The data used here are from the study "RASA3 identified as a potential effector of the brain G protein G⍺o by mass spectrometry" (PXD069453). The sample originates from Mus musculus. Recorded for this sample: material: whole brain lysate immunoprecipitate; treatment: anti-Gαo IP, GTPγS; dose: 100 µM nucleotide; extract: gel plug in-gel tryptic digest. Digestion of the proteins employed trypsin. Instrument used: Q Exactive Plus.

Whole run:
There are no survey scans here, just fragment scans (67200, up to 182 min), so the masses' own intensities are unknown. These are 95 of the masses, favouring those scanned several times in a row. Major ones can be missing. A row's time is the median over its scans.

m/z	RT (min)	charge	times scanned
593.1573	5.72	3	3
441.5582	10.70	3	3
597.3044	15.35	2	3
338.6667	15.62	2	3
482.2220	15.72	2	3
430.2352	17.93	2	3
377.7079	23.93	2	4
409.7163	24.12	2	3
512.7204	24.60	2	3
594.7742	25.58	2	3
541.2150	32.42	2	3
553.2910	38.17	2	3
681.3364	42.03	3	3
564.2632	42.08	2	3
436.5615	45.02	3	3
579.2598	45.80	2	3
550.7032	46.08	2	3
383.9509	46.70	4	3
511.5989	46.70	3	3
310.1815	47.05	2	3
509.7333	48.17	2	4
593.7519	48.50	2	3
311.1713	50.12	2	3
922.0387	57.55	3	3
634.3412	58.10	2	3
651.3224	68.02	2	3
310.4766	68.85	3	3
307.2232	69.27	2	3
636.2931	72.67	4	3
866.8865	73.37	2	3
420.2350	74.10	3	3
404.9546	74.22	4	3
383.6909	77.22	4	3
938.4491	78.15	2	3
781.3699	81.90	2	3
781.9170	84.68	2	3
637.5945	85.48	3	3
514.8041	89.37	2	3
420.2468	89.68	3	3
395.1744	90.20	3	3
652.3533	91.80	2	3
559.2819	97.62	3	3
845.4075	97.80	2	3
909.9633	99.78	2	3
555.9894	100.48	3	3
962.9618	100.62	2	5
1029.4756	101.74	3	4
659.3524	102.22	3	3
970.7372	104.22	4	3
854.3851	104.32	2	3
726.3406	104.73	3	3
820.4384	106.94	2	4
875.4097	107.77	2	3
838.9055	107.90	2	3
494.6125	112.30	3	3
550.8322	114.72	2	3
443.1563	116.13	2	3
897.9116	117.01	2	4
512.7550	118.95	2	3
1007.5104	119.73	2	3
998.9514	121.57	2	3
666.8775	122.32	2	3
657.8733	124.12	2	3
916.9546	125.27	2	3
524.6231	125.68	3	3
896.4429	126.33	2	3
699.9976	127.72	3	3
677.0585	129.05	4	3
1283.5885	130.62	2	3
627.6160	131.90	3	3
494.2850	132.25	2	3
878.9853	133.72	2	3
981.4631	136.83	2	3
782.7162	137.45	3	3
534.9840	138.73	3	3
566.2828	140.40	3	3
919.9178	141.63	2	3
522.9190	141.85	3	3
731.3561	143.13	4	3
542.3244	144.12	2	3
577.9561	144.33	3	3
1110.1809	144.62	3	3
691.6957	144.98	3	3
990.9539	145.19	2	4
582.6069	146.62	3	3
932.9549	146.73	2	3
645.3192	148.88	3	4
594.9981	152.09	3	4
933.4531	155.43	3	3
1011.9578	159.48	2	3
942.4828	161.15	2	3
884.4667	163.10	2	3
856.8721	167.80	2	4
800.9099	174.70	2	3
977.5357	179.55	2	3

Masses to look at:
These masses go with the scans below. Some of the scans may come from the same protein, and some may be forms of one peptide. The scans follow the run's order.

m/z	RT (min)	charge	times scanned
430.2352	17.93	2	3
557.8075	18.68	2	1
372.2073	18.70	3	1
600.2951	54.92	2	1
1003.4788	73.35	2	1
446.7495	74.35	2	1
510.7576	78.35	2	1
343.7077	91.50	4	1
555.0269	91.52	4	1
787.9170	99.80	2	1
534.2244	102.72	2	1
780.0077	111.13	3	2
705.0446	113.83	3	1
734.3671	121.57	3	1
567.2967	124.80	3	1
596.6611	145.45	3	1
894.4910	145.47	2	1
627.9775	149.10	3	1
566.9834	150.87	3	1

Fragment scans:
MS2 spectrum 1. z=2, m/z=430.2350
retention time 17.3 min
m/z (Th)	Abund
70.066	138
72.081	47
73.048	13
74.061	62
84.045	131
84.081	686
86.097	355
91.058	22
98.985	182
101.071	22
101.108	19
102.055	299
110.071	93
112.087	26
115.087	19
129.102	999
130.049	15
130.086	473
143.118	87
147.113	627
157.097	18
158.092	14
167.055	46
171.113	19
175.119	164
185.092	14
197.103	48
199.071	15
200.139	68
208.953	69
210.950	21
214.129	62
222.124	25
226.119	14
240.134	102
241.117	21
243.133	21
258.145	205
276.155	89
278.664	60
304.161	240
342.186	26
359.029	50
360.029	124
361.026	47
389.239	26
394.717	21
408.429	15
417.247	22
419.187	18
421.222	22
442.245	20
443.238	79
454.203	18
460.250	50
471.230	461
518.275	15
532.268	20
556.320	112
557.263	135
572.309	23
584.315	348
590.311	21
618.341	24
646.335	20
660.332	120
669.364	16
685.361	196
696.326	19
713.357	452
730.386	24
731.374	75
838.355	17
Possible identities:
#1 GRQELEK, probability 0.99
Interpreted peaks: imm E-H2O 84.045 | imm K-NH3 84.081 | imm L/I 86.097 | imm Q 101.071 | imm K 101.108 | imm E 102.055 | imm R-NH3 112.087 | y1-H2O 129.102 | y1-NH3 130.086 | y1 147.113 | b2-NH3 197.103 | b2 214.129 | y2-H2O 258.145 | y2 276.155 | b3 342.186 | y3 389.239 | a4 443.238 | b4-NH3 454.203 | b4 471.230 | y4 518.275 | a5 556.320 | b5 584.315 | y5 646.335 | a6 685.361 | b6-NH3 696.326 | b6 713.357

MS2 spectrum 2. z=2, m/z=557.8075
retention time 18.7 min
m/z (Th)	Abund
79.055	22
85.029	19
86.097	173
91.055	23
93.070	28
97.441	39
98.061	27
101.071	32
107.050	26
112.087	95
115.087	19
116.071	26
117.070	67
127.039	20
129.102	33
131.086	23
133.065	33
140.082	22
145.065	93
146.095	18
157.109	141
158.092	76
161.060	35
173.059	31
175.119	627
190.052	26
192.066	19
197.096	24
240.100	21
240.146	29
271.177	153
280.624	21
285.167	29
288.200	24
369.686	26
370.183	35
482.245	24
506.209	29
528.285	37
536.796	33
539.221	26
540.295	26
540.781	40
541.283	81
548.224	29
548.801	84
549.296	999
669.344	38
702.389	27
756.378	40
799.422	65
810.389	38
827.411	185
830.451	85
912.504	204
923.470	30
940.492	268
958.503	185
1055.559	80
Possible identities:
#1 RQQQQSALR, probability 0.99
Interpreted peaks: imm L/I 86.097 | imm Q 101.071 | imm R-NH3 112.087 | y1-H2O 157.109 | y1-NH3 158.092 | y1 175.119 | y2-NH3 271.177 | b2 285.167 | y2 288.200 | b6-H2O++ 369.686 | b6-NH3++ 370.183 | b4 541.283 | parent-H2O++ 548.801 | parent-NH3++ 549.296 | b5 669.344 | y6 702.389 | b6 756.378 | a7 799.422 | b7-NH3 810.389 | b7 827.411 | y7 830.451 | a8 912.504 | b8-NH3 923.470 | b8 940.492 | y8 958.503

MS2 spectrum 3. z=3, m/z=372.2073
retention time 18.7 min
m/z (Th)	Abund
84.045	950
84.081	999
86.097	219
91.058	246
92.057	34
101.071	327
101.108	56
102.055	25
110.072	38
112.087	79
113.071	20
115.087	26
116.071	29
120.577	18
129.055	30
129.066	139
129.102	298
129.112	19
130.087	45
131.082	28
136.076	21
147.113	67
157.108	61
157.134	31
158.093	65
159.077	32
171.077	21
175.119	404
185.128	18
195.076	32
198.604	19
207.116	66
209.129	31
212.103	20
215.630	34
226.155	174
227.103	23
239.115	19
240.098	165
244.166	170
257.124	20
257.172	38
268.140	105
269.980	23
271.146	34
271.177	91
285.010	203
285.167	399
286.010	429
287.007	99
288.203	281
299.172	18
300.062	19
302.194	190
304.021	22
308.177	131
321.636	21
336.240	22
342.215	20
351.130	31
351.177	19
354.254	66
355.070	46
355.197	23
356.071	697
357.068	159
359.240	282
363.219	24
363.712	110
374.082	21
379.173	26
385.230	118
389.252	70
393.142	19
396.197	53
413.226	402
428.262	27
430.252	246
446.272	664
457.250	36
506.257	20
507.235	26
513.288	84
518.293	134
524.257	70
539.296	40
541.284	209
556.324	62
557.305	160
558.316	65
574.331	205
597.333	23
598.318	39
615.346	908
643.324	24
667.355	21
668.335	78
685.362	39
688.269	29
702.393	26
Same neutral mass as scan 2, in a different charge state and at about the same time. Shared peaks include scan 2's b2, b4, y1, y2 and y6.
Possible identities:
#1 RQQQQSALR, probability 0.99
Interpreted peaks: imm Q-NH3 84.045 | imm L/I 86.097 | imm Q 101.071 | imm R-NH3 112.087 | a1 129.112 | y1-H2O 157.108 | y1-NH3 158.093 | y1 175.119 | b3-NH3++ 198.604 | b3++ 207.116 | a2 257.172 | b2-NH3 268.140 | b4++ 271.146 | y2-NH3 271.177 | b2 285.167 | y2 288.203 | y3-NH3 342.215 | y3 359.240 | a3 385.230 | b3-NH3 396.197 | b3 413.226 | y4-H2O 428.262 | y4 446.272 | a4 513.288 | b4-NH3 524.257 | b4 541.284 | y5-H2O 556.324 | y5-NH3 557.305 | y5 574.331 | y6-NH3 685.362 | y6 702.393

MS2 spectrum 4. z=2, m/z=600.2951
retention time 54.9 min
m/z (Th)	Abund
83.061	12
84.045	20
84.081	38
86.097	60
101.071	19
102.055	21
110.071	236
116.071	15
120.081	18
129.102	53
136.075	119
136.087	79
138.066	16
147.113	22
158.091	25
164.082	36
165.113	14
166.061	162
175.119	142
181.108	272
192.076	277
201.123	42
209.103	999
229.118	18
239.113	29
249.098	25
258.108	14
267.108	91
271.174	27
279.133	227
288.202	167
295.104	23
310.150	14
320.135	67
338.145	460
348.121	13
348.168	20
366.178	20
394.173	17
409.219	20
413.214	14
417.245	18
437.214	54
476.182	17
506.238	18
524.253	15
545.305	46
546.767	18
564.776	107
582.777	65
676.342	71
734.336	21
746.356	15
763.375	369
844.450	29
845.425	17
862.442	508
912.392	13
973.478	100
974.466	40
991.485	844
Possible identities:
#1 AHEVSMQELR, probability 0.99
Interpreted peaks: imm E-H2O 84.045 | imm L/I 86.097 | imm Q 101.071 | imm E 102.055 | imm H 110.071 | y1-NH3 158.091 | y1 175.119 | a2 181.108 | int EV-CO 201.123 | b2 209.103 | int EV 229.118 | int HE-CO 239.113 | int HE-H2O 249.098 | int QE 258.108 | int HE 267.108 | y2-NH3 271.174 | y2 288.202 | a3 310.150 | b3-H2O 320.135 | b3 338.145 | int HEV-H2O 348.168 | int HEV 366.178 | a4 409.219 | y3 417.245 | b4 437.214 | int SMQE 476.182 | b5-H2O 506.238 | y4 545.305 | y9++ 564.776 | y5 676.342 | y6 763.375 | y7-NH3 845.425 | y7 862.442 | b8 912.392 | y8-H2O 973.478 | y8-NH3 974.466 | y8 991.485

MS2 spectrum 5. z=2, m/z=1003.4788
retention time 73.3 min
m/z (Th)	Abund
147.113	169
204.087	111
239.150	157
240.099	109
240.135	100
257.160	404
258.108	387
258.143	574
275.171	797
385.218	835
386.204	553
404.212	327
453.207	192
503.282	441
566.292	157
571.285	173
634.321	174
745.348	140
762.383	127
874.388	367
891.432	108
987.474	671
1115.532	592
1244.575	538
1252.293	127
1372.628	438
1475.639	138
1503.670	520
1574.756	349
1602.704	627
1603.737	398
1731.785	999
Possible identities:
#1 RLDGESSELQEQMVEQK, probability 0.99
Interpreted peaks: y1 147.113 | int QE-H2O 240.099 | y2-H2O 257.160 | int QE 258.108 | y2-NH3 258.143 | y2 275.171 | b3 385.218 | y3-H2O 386.204 | y3 404.212 | y4 503.282 | b5 571.285 | y5 634.321 | b7 745.348 | y6 762.383 | b8 874.388 | y7 891.432 | b9 987.474 | b10 1115.532 | b11 1244.575 | b12 1372.628 | b13 1503.670 | y14-H2O 1603.737 | b15 1731.785

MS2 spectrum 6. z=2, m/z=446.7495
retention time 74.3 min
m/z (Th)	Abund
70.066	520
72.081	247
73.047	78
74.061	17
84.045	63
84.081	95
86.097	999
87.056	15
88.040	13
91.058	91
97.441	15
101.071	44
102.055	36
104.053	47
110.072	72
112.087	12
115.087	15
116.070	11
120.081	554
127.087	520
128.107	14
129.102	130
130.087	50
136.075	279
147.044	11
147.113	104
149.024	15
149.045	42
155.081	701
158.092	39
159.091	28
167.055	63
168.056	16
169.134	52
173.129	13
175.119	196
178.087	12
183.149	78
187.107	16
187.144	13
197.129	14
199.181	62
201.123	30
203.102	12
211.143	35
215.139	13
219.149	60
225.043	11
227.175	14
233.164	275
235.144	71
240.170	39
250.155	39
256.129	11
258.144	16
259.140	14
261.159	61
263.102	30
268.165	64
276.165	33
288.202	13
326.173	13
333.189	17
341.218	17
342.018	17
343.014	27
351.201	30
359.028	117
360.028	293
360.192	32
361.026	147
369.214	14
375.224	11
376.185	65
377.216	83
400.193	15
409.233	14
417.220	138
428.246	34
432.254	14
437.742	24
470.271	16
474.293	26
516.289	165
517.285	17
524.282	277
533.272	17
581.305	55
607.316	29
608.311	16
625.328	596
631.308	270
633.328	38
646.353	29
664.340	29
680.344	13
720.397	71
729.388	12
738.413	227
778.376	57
Possible identities:
#1 GPLTFTTR, probability 0.99
Interpreted peaks: imm P 70.066 | imm T 74.061 | imm L/I 86.097 | imm R-NH3 112.087 | imm F 120.081 | a2 127.087 | b2 155.081 | y1-NH3 158.092 | y1 175.119 | int PL-CO 183.149 | int LT-CO 187.144 | int LT-H2O 197.129 | int TT 203.102 | int PL 211.143 | int LT 215.139 | a3 240.170 | b3-H2O 250.155 | y2-NH3 259.140 | b3 268.165 | y2 276.165 | a4 341.218 | b4-H2O 351.201 | b4 369.214 | y3 377.216 | y7-H2O++ 409.233 | parent-H2O++ 437.742 | y4 524.282 | y5-H2O 607.316 | y5 625.328 | y6-H2O 720.397 | y6 738.413

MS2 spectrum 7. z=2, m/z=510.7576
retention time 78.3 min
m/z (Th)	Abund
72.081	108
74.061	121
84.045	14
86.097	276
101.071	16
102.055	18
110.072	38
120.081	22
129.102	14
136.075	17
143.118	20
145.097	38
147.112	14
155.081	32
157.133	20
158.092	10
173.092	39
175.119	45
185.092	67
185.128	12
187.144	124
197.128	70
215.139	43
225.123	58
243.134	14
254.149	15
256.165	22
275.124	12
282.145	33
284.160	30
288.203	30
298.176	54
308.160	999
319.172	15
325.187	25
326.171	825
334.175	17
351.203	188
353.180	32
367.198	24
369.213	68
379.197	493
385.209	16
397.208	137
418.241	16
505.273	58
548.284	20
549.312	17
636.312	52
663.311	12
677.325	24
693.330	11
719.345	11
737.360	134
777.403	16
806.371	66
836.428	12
Possible identities:
#1 (ac)-AAVTMSVSGR, probability 0.90
Interpreted peaks: imm V 72.081 | imm T 74.061 | y1-NH3 158.092 | y1 175.119 | b2 185.092 | a3 256.165 | b3 284.160 | y3 319.172 | b4-H2O 367.198 | b4 385.209 | y4 418.241 | y5 505.273 | y6 636.312 | y7-H2O 719.345 | y7 737.360 | y8 836.428

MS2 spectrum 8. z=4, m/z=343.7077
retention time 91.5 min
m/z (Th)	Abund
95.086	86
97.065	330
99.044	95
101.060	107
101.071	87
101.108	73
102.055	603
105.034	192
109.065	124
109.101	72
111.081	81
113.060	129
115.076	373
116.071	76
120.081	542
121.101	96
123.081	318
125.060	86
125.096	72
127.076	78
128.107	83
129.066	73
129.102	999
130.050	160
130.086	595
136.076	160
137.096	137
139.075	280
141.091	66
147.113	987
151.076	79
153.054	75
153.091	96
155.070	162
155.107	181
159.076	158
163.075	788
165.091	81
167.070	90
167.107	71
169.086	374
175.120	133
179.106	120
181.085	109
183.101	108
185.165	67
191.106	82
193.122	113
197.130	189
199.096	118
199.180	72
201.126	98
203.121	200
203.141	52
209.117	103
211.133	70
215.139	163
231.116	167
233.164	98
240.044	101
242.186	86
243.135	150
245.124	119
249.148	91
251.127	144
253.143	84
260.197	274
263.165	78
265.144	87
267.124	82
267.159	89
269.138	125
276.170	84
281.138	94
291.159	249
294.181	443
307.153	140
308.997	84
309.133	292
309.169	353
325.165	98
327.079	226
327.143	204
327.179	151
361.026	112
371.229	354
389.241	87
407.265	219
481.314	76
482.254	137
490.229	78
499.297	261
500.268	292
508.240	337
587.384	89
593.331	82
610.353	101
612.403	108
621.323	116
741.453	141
Possible identities:
#1 KKLELELEELK, probability 0.99
Interpreted peaks: a1 101.108 | imm E 102.055 | b2++ 129.102 | y1-NH3 130.086 | y1 147.113 | y2-H2O 242.186 | y2 260.197 | b6++ 371.229 | y3 389.241 | b4-H2O 481.314 | y4-H2O 500.268 | b5 612.403 | b6 741.453

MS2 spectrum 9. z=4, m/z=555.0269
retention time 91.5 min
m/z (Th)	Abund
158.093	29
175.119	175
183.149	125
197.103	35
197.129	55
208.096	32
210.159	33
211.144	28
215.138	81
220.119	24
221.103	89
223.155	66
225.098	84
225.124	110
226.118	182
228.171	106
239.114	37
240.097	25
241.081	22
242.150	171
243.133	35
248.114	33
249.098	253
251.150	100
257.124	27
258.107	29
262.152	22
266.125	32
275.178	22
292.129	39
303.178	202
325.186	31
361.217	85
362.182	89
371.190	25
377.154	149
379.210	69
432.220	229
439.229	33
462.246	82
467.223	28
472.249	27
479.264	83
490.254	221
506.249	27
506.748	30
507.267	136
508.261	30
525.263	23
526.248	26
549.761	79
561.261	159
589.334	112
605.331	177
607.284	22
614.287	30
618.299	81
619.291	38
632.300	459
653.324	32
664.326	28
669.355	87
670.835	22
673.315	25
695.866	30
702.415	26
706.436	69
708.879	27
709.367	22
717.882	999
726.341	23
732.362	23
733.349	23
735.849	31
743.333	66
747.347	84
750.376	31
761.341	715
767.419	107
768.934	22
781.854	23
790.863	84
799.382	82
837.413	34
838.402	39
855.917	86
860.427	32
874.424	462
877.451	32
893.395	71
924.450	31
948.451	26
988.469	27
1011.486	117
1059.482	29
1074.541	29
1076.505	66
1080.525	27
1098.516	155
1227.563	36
Possible identities:
#1 LQQHIQELESHLEAEEGAR, probability 0.99
Interpreted peaks: y1-NH3 158.093 | y1 175.119 | int SH-CO 197.103 | int EL-CO 215.138 | int HI-CO 223.155 | int SH 225.098 | b2-NH3 225.124 | int QE-H2O 240.097 | b2 242.150 | int EL 243.133 | int HI 251.150 | int QQ 257.124 | int QE 258.107 | int QH 266.125 | y3 303.178 | int IQE 371.190 | int QHI 379.210 | y4 432.220 | b7++ 439.229 | int LESH 467.223 | y9++ 506.249 | y9++ isotope 506.748 | b4 507.267 | y10++ 549.761 | y5 561.261 | y11++ 614.287 | y6 632.300 | y13-H2O++ 726.341 | y7-H2O 743.333 | y7 761.341 | y14-NH3++ 790.863 | y14++ 799.382 | y15++ 855.917 | b7-NH3 860.427 | y8 874.424 | b7 877.451 | y16++ 924.450 | y17++ 988.469 | y9 1011.486 | y10 1098.516 | y11 1227.563

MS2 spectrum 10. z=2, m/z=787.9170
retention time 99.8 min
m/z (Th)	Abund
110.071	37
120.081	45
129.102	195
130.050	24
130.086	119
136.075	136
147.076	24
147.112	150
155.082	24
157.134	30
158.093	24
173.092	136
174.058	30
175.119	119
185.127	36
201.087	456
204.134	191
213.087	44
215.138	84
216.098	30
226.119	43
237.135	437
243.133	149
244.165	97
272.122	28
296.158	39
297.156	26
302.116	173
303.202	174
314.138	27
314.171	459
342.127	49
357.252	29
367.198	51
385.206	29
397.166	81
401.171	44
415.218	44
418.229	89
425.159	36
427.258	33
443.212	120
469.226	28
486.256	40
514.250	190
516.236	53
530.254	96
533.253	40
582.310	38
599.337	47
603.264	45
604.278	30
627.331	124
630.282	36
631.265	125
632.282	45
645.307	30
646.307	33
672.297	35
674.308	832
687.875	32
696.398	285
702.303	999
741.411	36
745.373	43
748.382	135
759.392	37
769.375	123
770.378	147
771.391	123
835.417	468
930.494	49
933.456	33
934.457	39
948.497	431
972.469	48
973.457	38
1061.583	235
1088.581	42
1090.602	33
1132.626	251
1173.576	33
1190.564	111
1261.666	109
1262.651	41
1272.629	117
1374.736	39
Possible identities:
#1 AELEALLSSKDDVGK, probability 0.99
Interpreted peaks: y1-H2O 129.102 | y1-NH3 130.086 | y1 147.112 | int AL-CO 157.134 | a2 173.092 | int AL 185.127 | b2 201.087 | y2 204.134 | int EL-CO 215.138 | int EL 243.133 | int DVG 272.122 | b3-H2O 296.158 | y3 303.202 | b3 314.171 | a4 415.218 | y4 418.229 | b4 443.212 | a5 486.256 | b5 514.250 | y5 533.253 | a6 599.337 | b6 627.331 | y13++ 687.875 | y7 748.382 | y8 835.417 | y9-H2O 930.494 | y9 948.497 | y10 1061.583 | y11 1132.626 | y12 1261.666 | b12 1272.629 | y13 1374.736

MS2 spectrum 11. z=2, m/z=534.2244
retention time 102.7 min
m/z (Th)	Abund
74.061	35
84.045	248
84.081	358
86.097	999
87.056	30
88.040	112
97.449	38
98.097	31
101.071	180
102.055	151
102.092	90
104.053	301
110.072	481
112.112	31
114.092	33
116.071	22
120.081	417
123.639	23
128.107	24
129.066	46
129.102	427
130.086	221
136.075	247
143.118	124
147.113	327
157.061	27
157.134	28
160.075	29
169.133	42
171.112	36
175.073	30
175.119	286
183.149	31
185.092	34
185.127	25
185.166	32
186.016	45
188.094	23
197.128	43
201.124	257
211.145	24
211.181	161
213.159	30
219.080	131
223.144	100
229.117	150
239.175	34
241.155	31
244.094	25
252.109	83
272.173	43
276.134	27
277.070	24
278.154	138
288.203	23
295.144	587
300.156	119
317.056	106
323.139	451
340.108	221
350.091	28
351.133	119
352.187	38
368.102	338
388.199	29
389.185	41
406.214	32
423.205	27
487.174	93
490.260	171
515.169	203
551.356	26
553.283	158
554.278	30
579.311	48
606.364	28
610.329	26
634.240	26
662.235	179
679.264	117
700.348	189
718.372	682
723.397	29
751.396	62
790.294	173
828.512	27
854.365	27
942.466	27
Possible identities:
#1 C(pyrocam)SHFFQMK, probability 0.70
#2 something else, probability 0.30
Interpreted peaks: imm Q-NH3 84.045 | imm K-NH3 84.081 | imm Q 101.071 | imm M 104.053 | imm H 110.072 | imm F 120.081 | y1-H2O 129.102 | y1-NH3 130.086 | y1 147.113 | y2 278.154 | a3 340.108 | b3-H2O 350.091 | b3 368.102 | y3-H2O 388.199 | y3-NH3 389.185 | y3 406.214 | int FFQ 423.205 | a4 487.174 | b4 515.169 | y4 553.283 | a5 634.240 | b5 662.235 | y5 700.348 | b6 790.294

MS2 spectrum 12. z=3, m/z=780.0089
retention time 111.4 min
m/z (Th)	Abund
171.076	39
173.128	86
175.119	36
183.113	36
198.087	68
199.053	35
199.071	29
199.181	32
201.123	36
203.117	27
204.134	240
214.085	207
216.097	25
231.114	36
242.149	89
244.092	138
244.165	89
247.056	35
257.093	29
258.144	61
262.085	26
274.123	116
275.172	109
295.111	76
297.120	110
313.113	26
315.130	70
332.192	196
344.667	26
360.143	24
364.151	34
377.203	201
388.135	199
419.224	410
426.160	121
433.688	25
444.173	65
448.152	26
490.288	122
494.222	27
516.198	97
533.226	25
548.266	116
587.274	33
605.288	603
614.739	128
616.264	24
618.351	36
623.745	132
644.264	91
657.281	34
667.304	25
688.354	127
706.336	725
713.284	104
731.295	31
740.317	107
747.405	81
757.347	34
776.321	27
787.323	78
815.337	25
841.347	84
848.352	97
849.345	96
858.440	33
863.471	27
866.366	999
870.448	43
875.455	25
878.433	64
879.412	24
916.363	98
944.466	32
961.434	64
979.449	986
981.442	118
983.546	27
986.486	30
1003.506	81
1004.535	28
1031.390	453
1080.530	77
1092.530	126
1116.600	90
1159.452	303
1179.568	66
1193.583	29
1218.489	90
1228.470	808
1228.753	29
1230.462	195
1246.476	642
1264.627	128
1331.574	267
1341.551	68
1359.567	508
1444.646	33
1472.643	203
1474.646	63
Possible identities: no reliable match

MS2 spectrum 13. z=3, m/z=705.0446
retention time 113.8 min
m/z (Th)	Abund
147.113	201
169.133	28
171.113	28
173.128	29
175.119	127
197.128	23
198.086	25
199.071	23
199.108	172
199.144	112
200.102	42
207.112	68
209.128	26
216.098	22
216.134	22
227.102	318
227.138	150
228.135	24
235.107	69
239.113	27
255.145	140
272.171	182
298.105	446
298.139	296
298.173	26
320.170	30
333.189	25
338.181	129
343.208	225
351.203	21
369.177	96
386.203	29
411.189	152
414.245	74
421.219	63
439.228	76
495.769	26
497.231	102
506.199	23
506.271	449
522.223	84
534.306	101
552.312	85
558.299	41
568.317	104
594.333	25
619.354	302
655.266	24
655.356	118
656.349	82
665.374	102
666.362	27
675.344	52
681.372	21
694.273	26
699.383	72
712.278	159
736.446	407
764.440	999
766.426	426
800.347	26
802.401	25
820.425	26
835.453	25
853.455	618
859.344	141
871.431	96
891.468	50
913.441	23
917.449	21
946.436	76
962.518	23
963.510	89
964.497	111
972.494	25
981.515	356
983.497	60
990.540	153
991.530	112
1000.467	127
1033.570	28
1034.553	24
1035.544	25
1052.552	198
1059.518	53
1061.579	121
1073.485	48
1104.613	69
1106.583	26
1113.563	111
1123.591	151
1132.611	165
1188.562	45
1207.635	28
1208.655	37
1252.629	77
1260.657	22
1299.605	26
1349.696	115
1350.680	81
Possible identities:
#1 VASRPGPVPEAAQSFLYAPR, probability 0.99
Interpreted peaks: int PV-CO 169.133 | b2 171.113 | y1 175.119 | int PV 197.128 | int QS-H2O 198.086 | int PE-CO 199.108 | int AQ 200.102 | int SF-CO 207.112 | int QS 216.098 | int PE 227.102 | int SF 235.107 | y2-NH3 255.145 | y2 272.171 | int PEA 298.139 | b7++ 333.189 | y3 343.208 | int PGPV 351.203 | int PEAA 369.177 | b4 414.245 | b10++ 495.769 | int PEAAQ 497.231 | y4 506.271 | b12-NH3++ 558.299 | b6 568.317 | y5 619.354 | b7 665.374 | y12++ 675.344 | a8 736.446 | b8 764.440 | y6 766.426 | y7-H2O 835.453 | y7 853.455 | y8-H2O 963.510 | y8-NH3 964.497 | y8 981.515 | b10 990.540 | y9 1052.552 | b11 1061.579 | a12 1104.613 | y10 1123.591 | b12 1132.611 | y11 1252.629 | b13 1260.657 | y12 1349.696

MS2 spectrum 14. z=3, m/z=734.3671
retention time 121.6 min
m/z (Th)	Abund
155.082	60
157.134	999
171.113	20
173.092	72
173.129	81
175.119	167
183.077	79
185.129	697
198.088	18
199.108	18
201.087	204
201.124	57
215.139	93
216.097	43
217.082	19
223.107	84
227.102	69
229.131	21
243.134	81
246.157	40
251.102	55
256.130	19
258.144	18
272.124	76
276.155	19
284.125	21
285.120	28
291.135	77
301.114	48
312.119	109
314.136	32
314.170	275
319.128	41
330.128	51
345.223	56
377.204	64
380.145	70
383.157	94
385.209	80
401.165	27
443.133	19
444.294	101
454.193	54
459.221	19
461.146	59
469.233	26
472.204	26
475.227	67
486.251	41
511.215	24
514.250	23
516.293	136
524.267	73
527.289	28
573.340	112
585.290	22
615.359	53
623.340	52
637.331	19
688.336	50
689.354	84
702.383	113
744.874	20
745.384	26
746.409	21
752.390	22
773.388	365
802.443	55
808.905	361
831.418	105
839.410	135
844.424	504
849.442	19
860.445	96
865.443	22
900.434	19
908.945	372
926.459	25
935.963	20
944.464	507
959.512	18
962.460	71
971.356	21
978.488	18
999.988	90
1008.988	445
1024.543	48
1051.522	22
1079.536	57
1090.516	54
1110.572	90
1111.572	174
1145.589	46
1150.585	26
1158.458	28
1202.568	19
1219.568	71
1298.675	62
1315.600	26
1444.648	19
Possible identities:
#1 ALEAEAAGLREQMEEEVVAR, probability 0.99
Interpreted peaks: a2 157.134 | int GL 171.113 | int EA-CO 173.092 | y1 175.119 | int EA-H2O 183.077 | b2 185.129 | int EA 201.087 | int LE-CO 215.139 | y2-NH3 229.131 | int LE 243.134 | y2 246.157 | int AEA 272.124 | int EAE-H2O 312.119 | b3 314.170 | int EAE 330.128 | y3 345.223 | b4 385.209 | int EAEA 401.165 | y4 444.294 | b5 514.250 | y5 573.340 | b6 585.290 | y11++ 688.336 | y6 702.383 | y12++ 744.874 | y13++ 773.388 | y14++ 808.905 | y7 831.418 | y15++ 844.424 | y16-NH3++ 900.434 | y16++ 908.945 | y17-NH3++ 935.963 | y17++ 944.464 | y8 962.460 | b18++ 978.488 | y18-H2O++ 999.988 | y18++ 1008.988 | y9 1090.516 | b11 1111.572 | y10 1219.568

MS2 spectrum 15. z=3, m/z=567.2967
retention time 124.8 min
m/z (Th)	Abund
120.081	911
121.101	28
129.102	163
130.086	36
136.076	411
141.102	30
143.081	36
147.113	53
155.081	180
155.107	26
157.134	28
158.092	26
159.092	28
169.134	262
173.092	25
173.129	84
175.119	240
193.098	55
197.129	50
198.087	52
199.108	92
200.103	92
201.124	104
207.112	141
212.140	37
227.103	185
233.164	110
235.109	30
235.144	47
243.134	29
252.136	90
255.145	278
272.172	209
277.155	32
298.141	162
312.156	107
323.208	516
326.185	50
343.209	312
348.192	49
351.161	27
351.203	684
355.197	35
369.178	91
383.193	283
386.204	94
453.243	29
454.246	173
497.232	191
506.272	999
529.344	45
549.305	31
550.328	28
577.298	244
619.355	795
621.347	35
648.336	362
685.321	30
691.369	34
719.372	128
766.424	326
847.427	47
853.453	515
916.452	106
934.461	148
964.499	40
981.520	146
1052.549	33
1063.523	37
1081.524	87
Relative to scan 13, this peptide measures about 413.24 Da lighter. Recurring here: that scan's y2, y3, y4, y5, y6, y7, y8 and y9. Shifted by that mass: scan 13's b7 to 252.136 (b3 here), b8 to 351.203 (b4 here), b10 to 577.298 (b6 here), b11 to 648.336 (b7 here), b12 to 719.372 (b8 here).
Possible identities:
#1 PGPVPEAAQSFLYAPR, probability 0.99
Interpreted peaks: imm F 120.081 | imm Y 136.076 | int AA 143.081 | b2 155.081 | y1-NH3 158.092 | int PV-CO 169.134 | y1 175.119 | int PV 197.129 | int PE-CO 199.108 | int AQ 200.103 | int SF-CO 207.112 | int PE 227.103 | int SF 235.109 | b3 252.136 | y2-NH3 255.145 | y2 272.172 | int LY 277.155 | int PEA 298.141 | a4 323.208 | y3-NH3 326.185 | y3 343.209 | int SFL 348.192 | b4 351.203 | int PEAA 369.178 | int PEAAQ 497.232 | y4 506.272 | a6 549.305 | b6 577.298 | y5 619.355 | b7 648.336 | b8 719.372 | y6 766.424 | b9 847.427 | y7 853.453 | b10-H2O 916.452 | b10 934.461 | y8 981.520 | y9 1052.549 | b11-H2O 1063.523 | b11 1081.524

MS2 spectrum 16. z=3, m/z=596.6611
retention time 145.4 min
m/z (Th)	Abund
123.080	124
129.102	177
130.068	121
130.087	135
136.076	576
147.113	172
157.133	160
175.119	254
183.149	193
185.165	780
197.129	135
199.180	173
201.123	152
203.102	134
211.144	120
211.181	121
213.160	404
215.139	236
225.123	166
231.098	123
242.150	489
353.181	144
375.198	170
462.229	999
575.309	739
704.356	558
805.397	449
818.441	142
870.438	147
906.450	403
Possible identities:
#1 LVLQVESLTTELSAER, probability 0.99
Interpreted peaks: y1 175.119 | a2 185.165 | int LT-H2O 197.129 | int SL 201.123 | int TT 203.102 | b2 213.160 | int LT 215.139 | int TE 231.098 | int LQ 242.150 | y3 375.198 | y4 462.229 | y5 575.309 | y6 704.356 | y7 805.397 | y8 906.450

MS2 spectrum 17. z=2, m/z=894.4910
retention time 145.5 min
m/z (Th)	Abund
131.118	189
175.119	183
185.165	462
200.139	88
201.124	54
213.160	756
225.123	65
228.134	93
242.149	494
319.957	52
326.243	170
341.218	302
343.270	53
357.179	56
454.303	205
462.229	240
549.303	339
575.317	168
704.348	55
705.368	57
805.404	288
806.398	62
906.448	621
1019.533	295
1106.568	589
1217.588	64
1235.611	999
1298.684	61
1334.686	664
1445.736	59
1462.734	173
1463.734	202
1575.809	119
Same neutral mass as scan 16, in a different charge state and at about the same time. The peaks in common include scan 16's b2, y1, y4, y5, y6, y7 and y8.
Possible identities:
#1 LVLQVESLTTELSAER, probability 0.99
Interpreted peaks: y1 175.119 | a2 185.165 | int QV-CO 200.139 | int SL 201.124 | b2 213.160 | int QV 228.134 | int LQ 242.149 | b3 326.243 | int VLQ 341.218 | int QVE 357.179 | b4 454.303 | y4 462.229 | y5 575.317 | y6 704.348 | y7 805.404 | y8 906.448 | y9 1019.533 | y10 1106.568 | y11-H2O 1217.588 | y11 1235.611 | y12 1334.686 | y13 1462.734 | y13 isotope 1463.734 | y14 1575.809

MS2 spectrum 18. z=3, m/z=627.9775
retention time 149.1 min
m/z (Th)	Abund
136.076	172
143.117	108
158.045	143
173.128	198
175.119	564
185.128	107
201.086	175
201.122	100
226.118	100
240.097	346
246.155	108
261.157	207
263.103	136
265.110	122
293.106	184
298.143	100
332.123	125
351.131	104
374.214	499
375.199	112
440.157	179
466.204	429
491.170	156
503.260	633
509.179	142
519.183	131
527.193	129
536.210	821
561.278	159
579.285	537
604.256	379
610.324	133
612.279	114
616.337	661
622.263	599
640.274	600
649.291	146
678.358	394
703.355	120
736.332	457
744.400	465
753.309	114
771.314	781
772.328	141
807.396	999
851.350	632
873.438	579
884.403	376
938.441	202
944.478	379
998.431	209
Possible identities:
#1 (ac)-HSQALVEMAEQLEQAR, probability 0.70
#2 something else, probability 0.30
Interpreted peaks: y1 175.119 | int AL 185.128 | int AE 201.086 | y2 246.155 | y3 374.214 | b4 466.204 | y4 503.260 | b5-H2O 561.278 | b5 579.285 | y5 616.337 | b6 678.358 | y6 744.400 | b7 807.396 | y7 873.438 | b8 938.441 | y8 944.478

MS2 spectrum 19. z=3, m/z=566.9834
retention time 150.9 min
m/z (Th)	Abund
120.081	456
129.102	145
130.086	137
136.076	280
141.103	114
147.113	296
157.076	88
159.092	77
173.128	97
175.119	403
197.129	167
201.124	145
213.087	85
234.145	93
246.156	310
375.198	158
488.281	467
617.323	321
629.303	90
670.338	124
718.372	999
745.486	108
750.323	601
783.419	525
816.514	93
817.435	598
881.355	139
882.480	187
Possible identities:
#1 (ac)-KQELELVVTELEAR, probability 0.40
#2 something else, probability 0.60
Interpreted peaks: int VT-CO 173.128 | y1 175.119 | int VT 201.124 | y2 246.156 | y3 375.198 | y4 488.281 | y5 617.323 | b5 670.338 | y6 718.372 | b6 783.419 | y7 817.435 | b7 882.480

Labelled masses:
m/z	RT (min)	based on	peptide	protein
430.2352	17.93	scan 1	GRQELEK	Myh14
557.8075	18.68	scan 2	RQQQQSALR	Myh14
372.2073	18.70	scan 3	RQQQQSALR	Myh14
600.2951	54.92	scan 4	AHEVSMQELR	Myh14
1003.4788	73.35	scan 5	RLDGESSELQEQMVEQK	Myh14
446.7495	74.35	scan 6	GPLTFTTR	Myh14
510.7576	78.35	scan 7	(ac)-AAVTMSVSGR	Myh14
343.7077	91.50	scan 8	KKLELELEELK	Myh14
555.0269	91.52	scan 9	LQQHIQELESHLEAEEGAR	Myh14
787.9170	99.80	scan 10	AELEALLSSKDDVGK	Myh14
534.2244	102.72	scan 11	C(pyrocam)SHFFQMK (uncertain)	Mapk8ip2, if the peptide is right
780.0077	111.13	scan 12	not assigned	-
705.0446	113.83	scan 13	VASRPGPVPEAAQSFLYAPR	Myh14
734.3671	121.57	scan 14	ALEAEAAGLREQMEEEVVAR	Myh14
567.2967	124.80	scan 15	PGPVPEAAQSFLYAPR	Myh14
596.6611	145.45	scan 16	LVLQVESLTTELSAER	Myh14
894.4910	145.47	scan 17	LVLQVESLTTELSAER	Myh14
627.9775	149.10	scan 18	(ac)-HSQALVEMAEQLEQAR (uncertain)	Myh14, if the peptide is right
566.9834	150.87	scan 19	(ac)-KQELELVVTELEAR (only a guess)	Myh14, if the peptide is right

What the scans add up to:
- Scans 1, 2, 3, 4, 5, 6, 7, 8, 9, 10, 13, 14, 15, 16 and 17: 13 peptides of Myosin-14 (Myh14, Q6URW6). These scans cover residues 2-11, 13-32, 830-838, 969-987, 1070-1076, 1080-1096, 1210-1219, 1361-1380, 1532-1546, 1641-1651, 1783-1798 and 1952-1959 of its 2000 residues. Scans 18 and 19 may belong here too.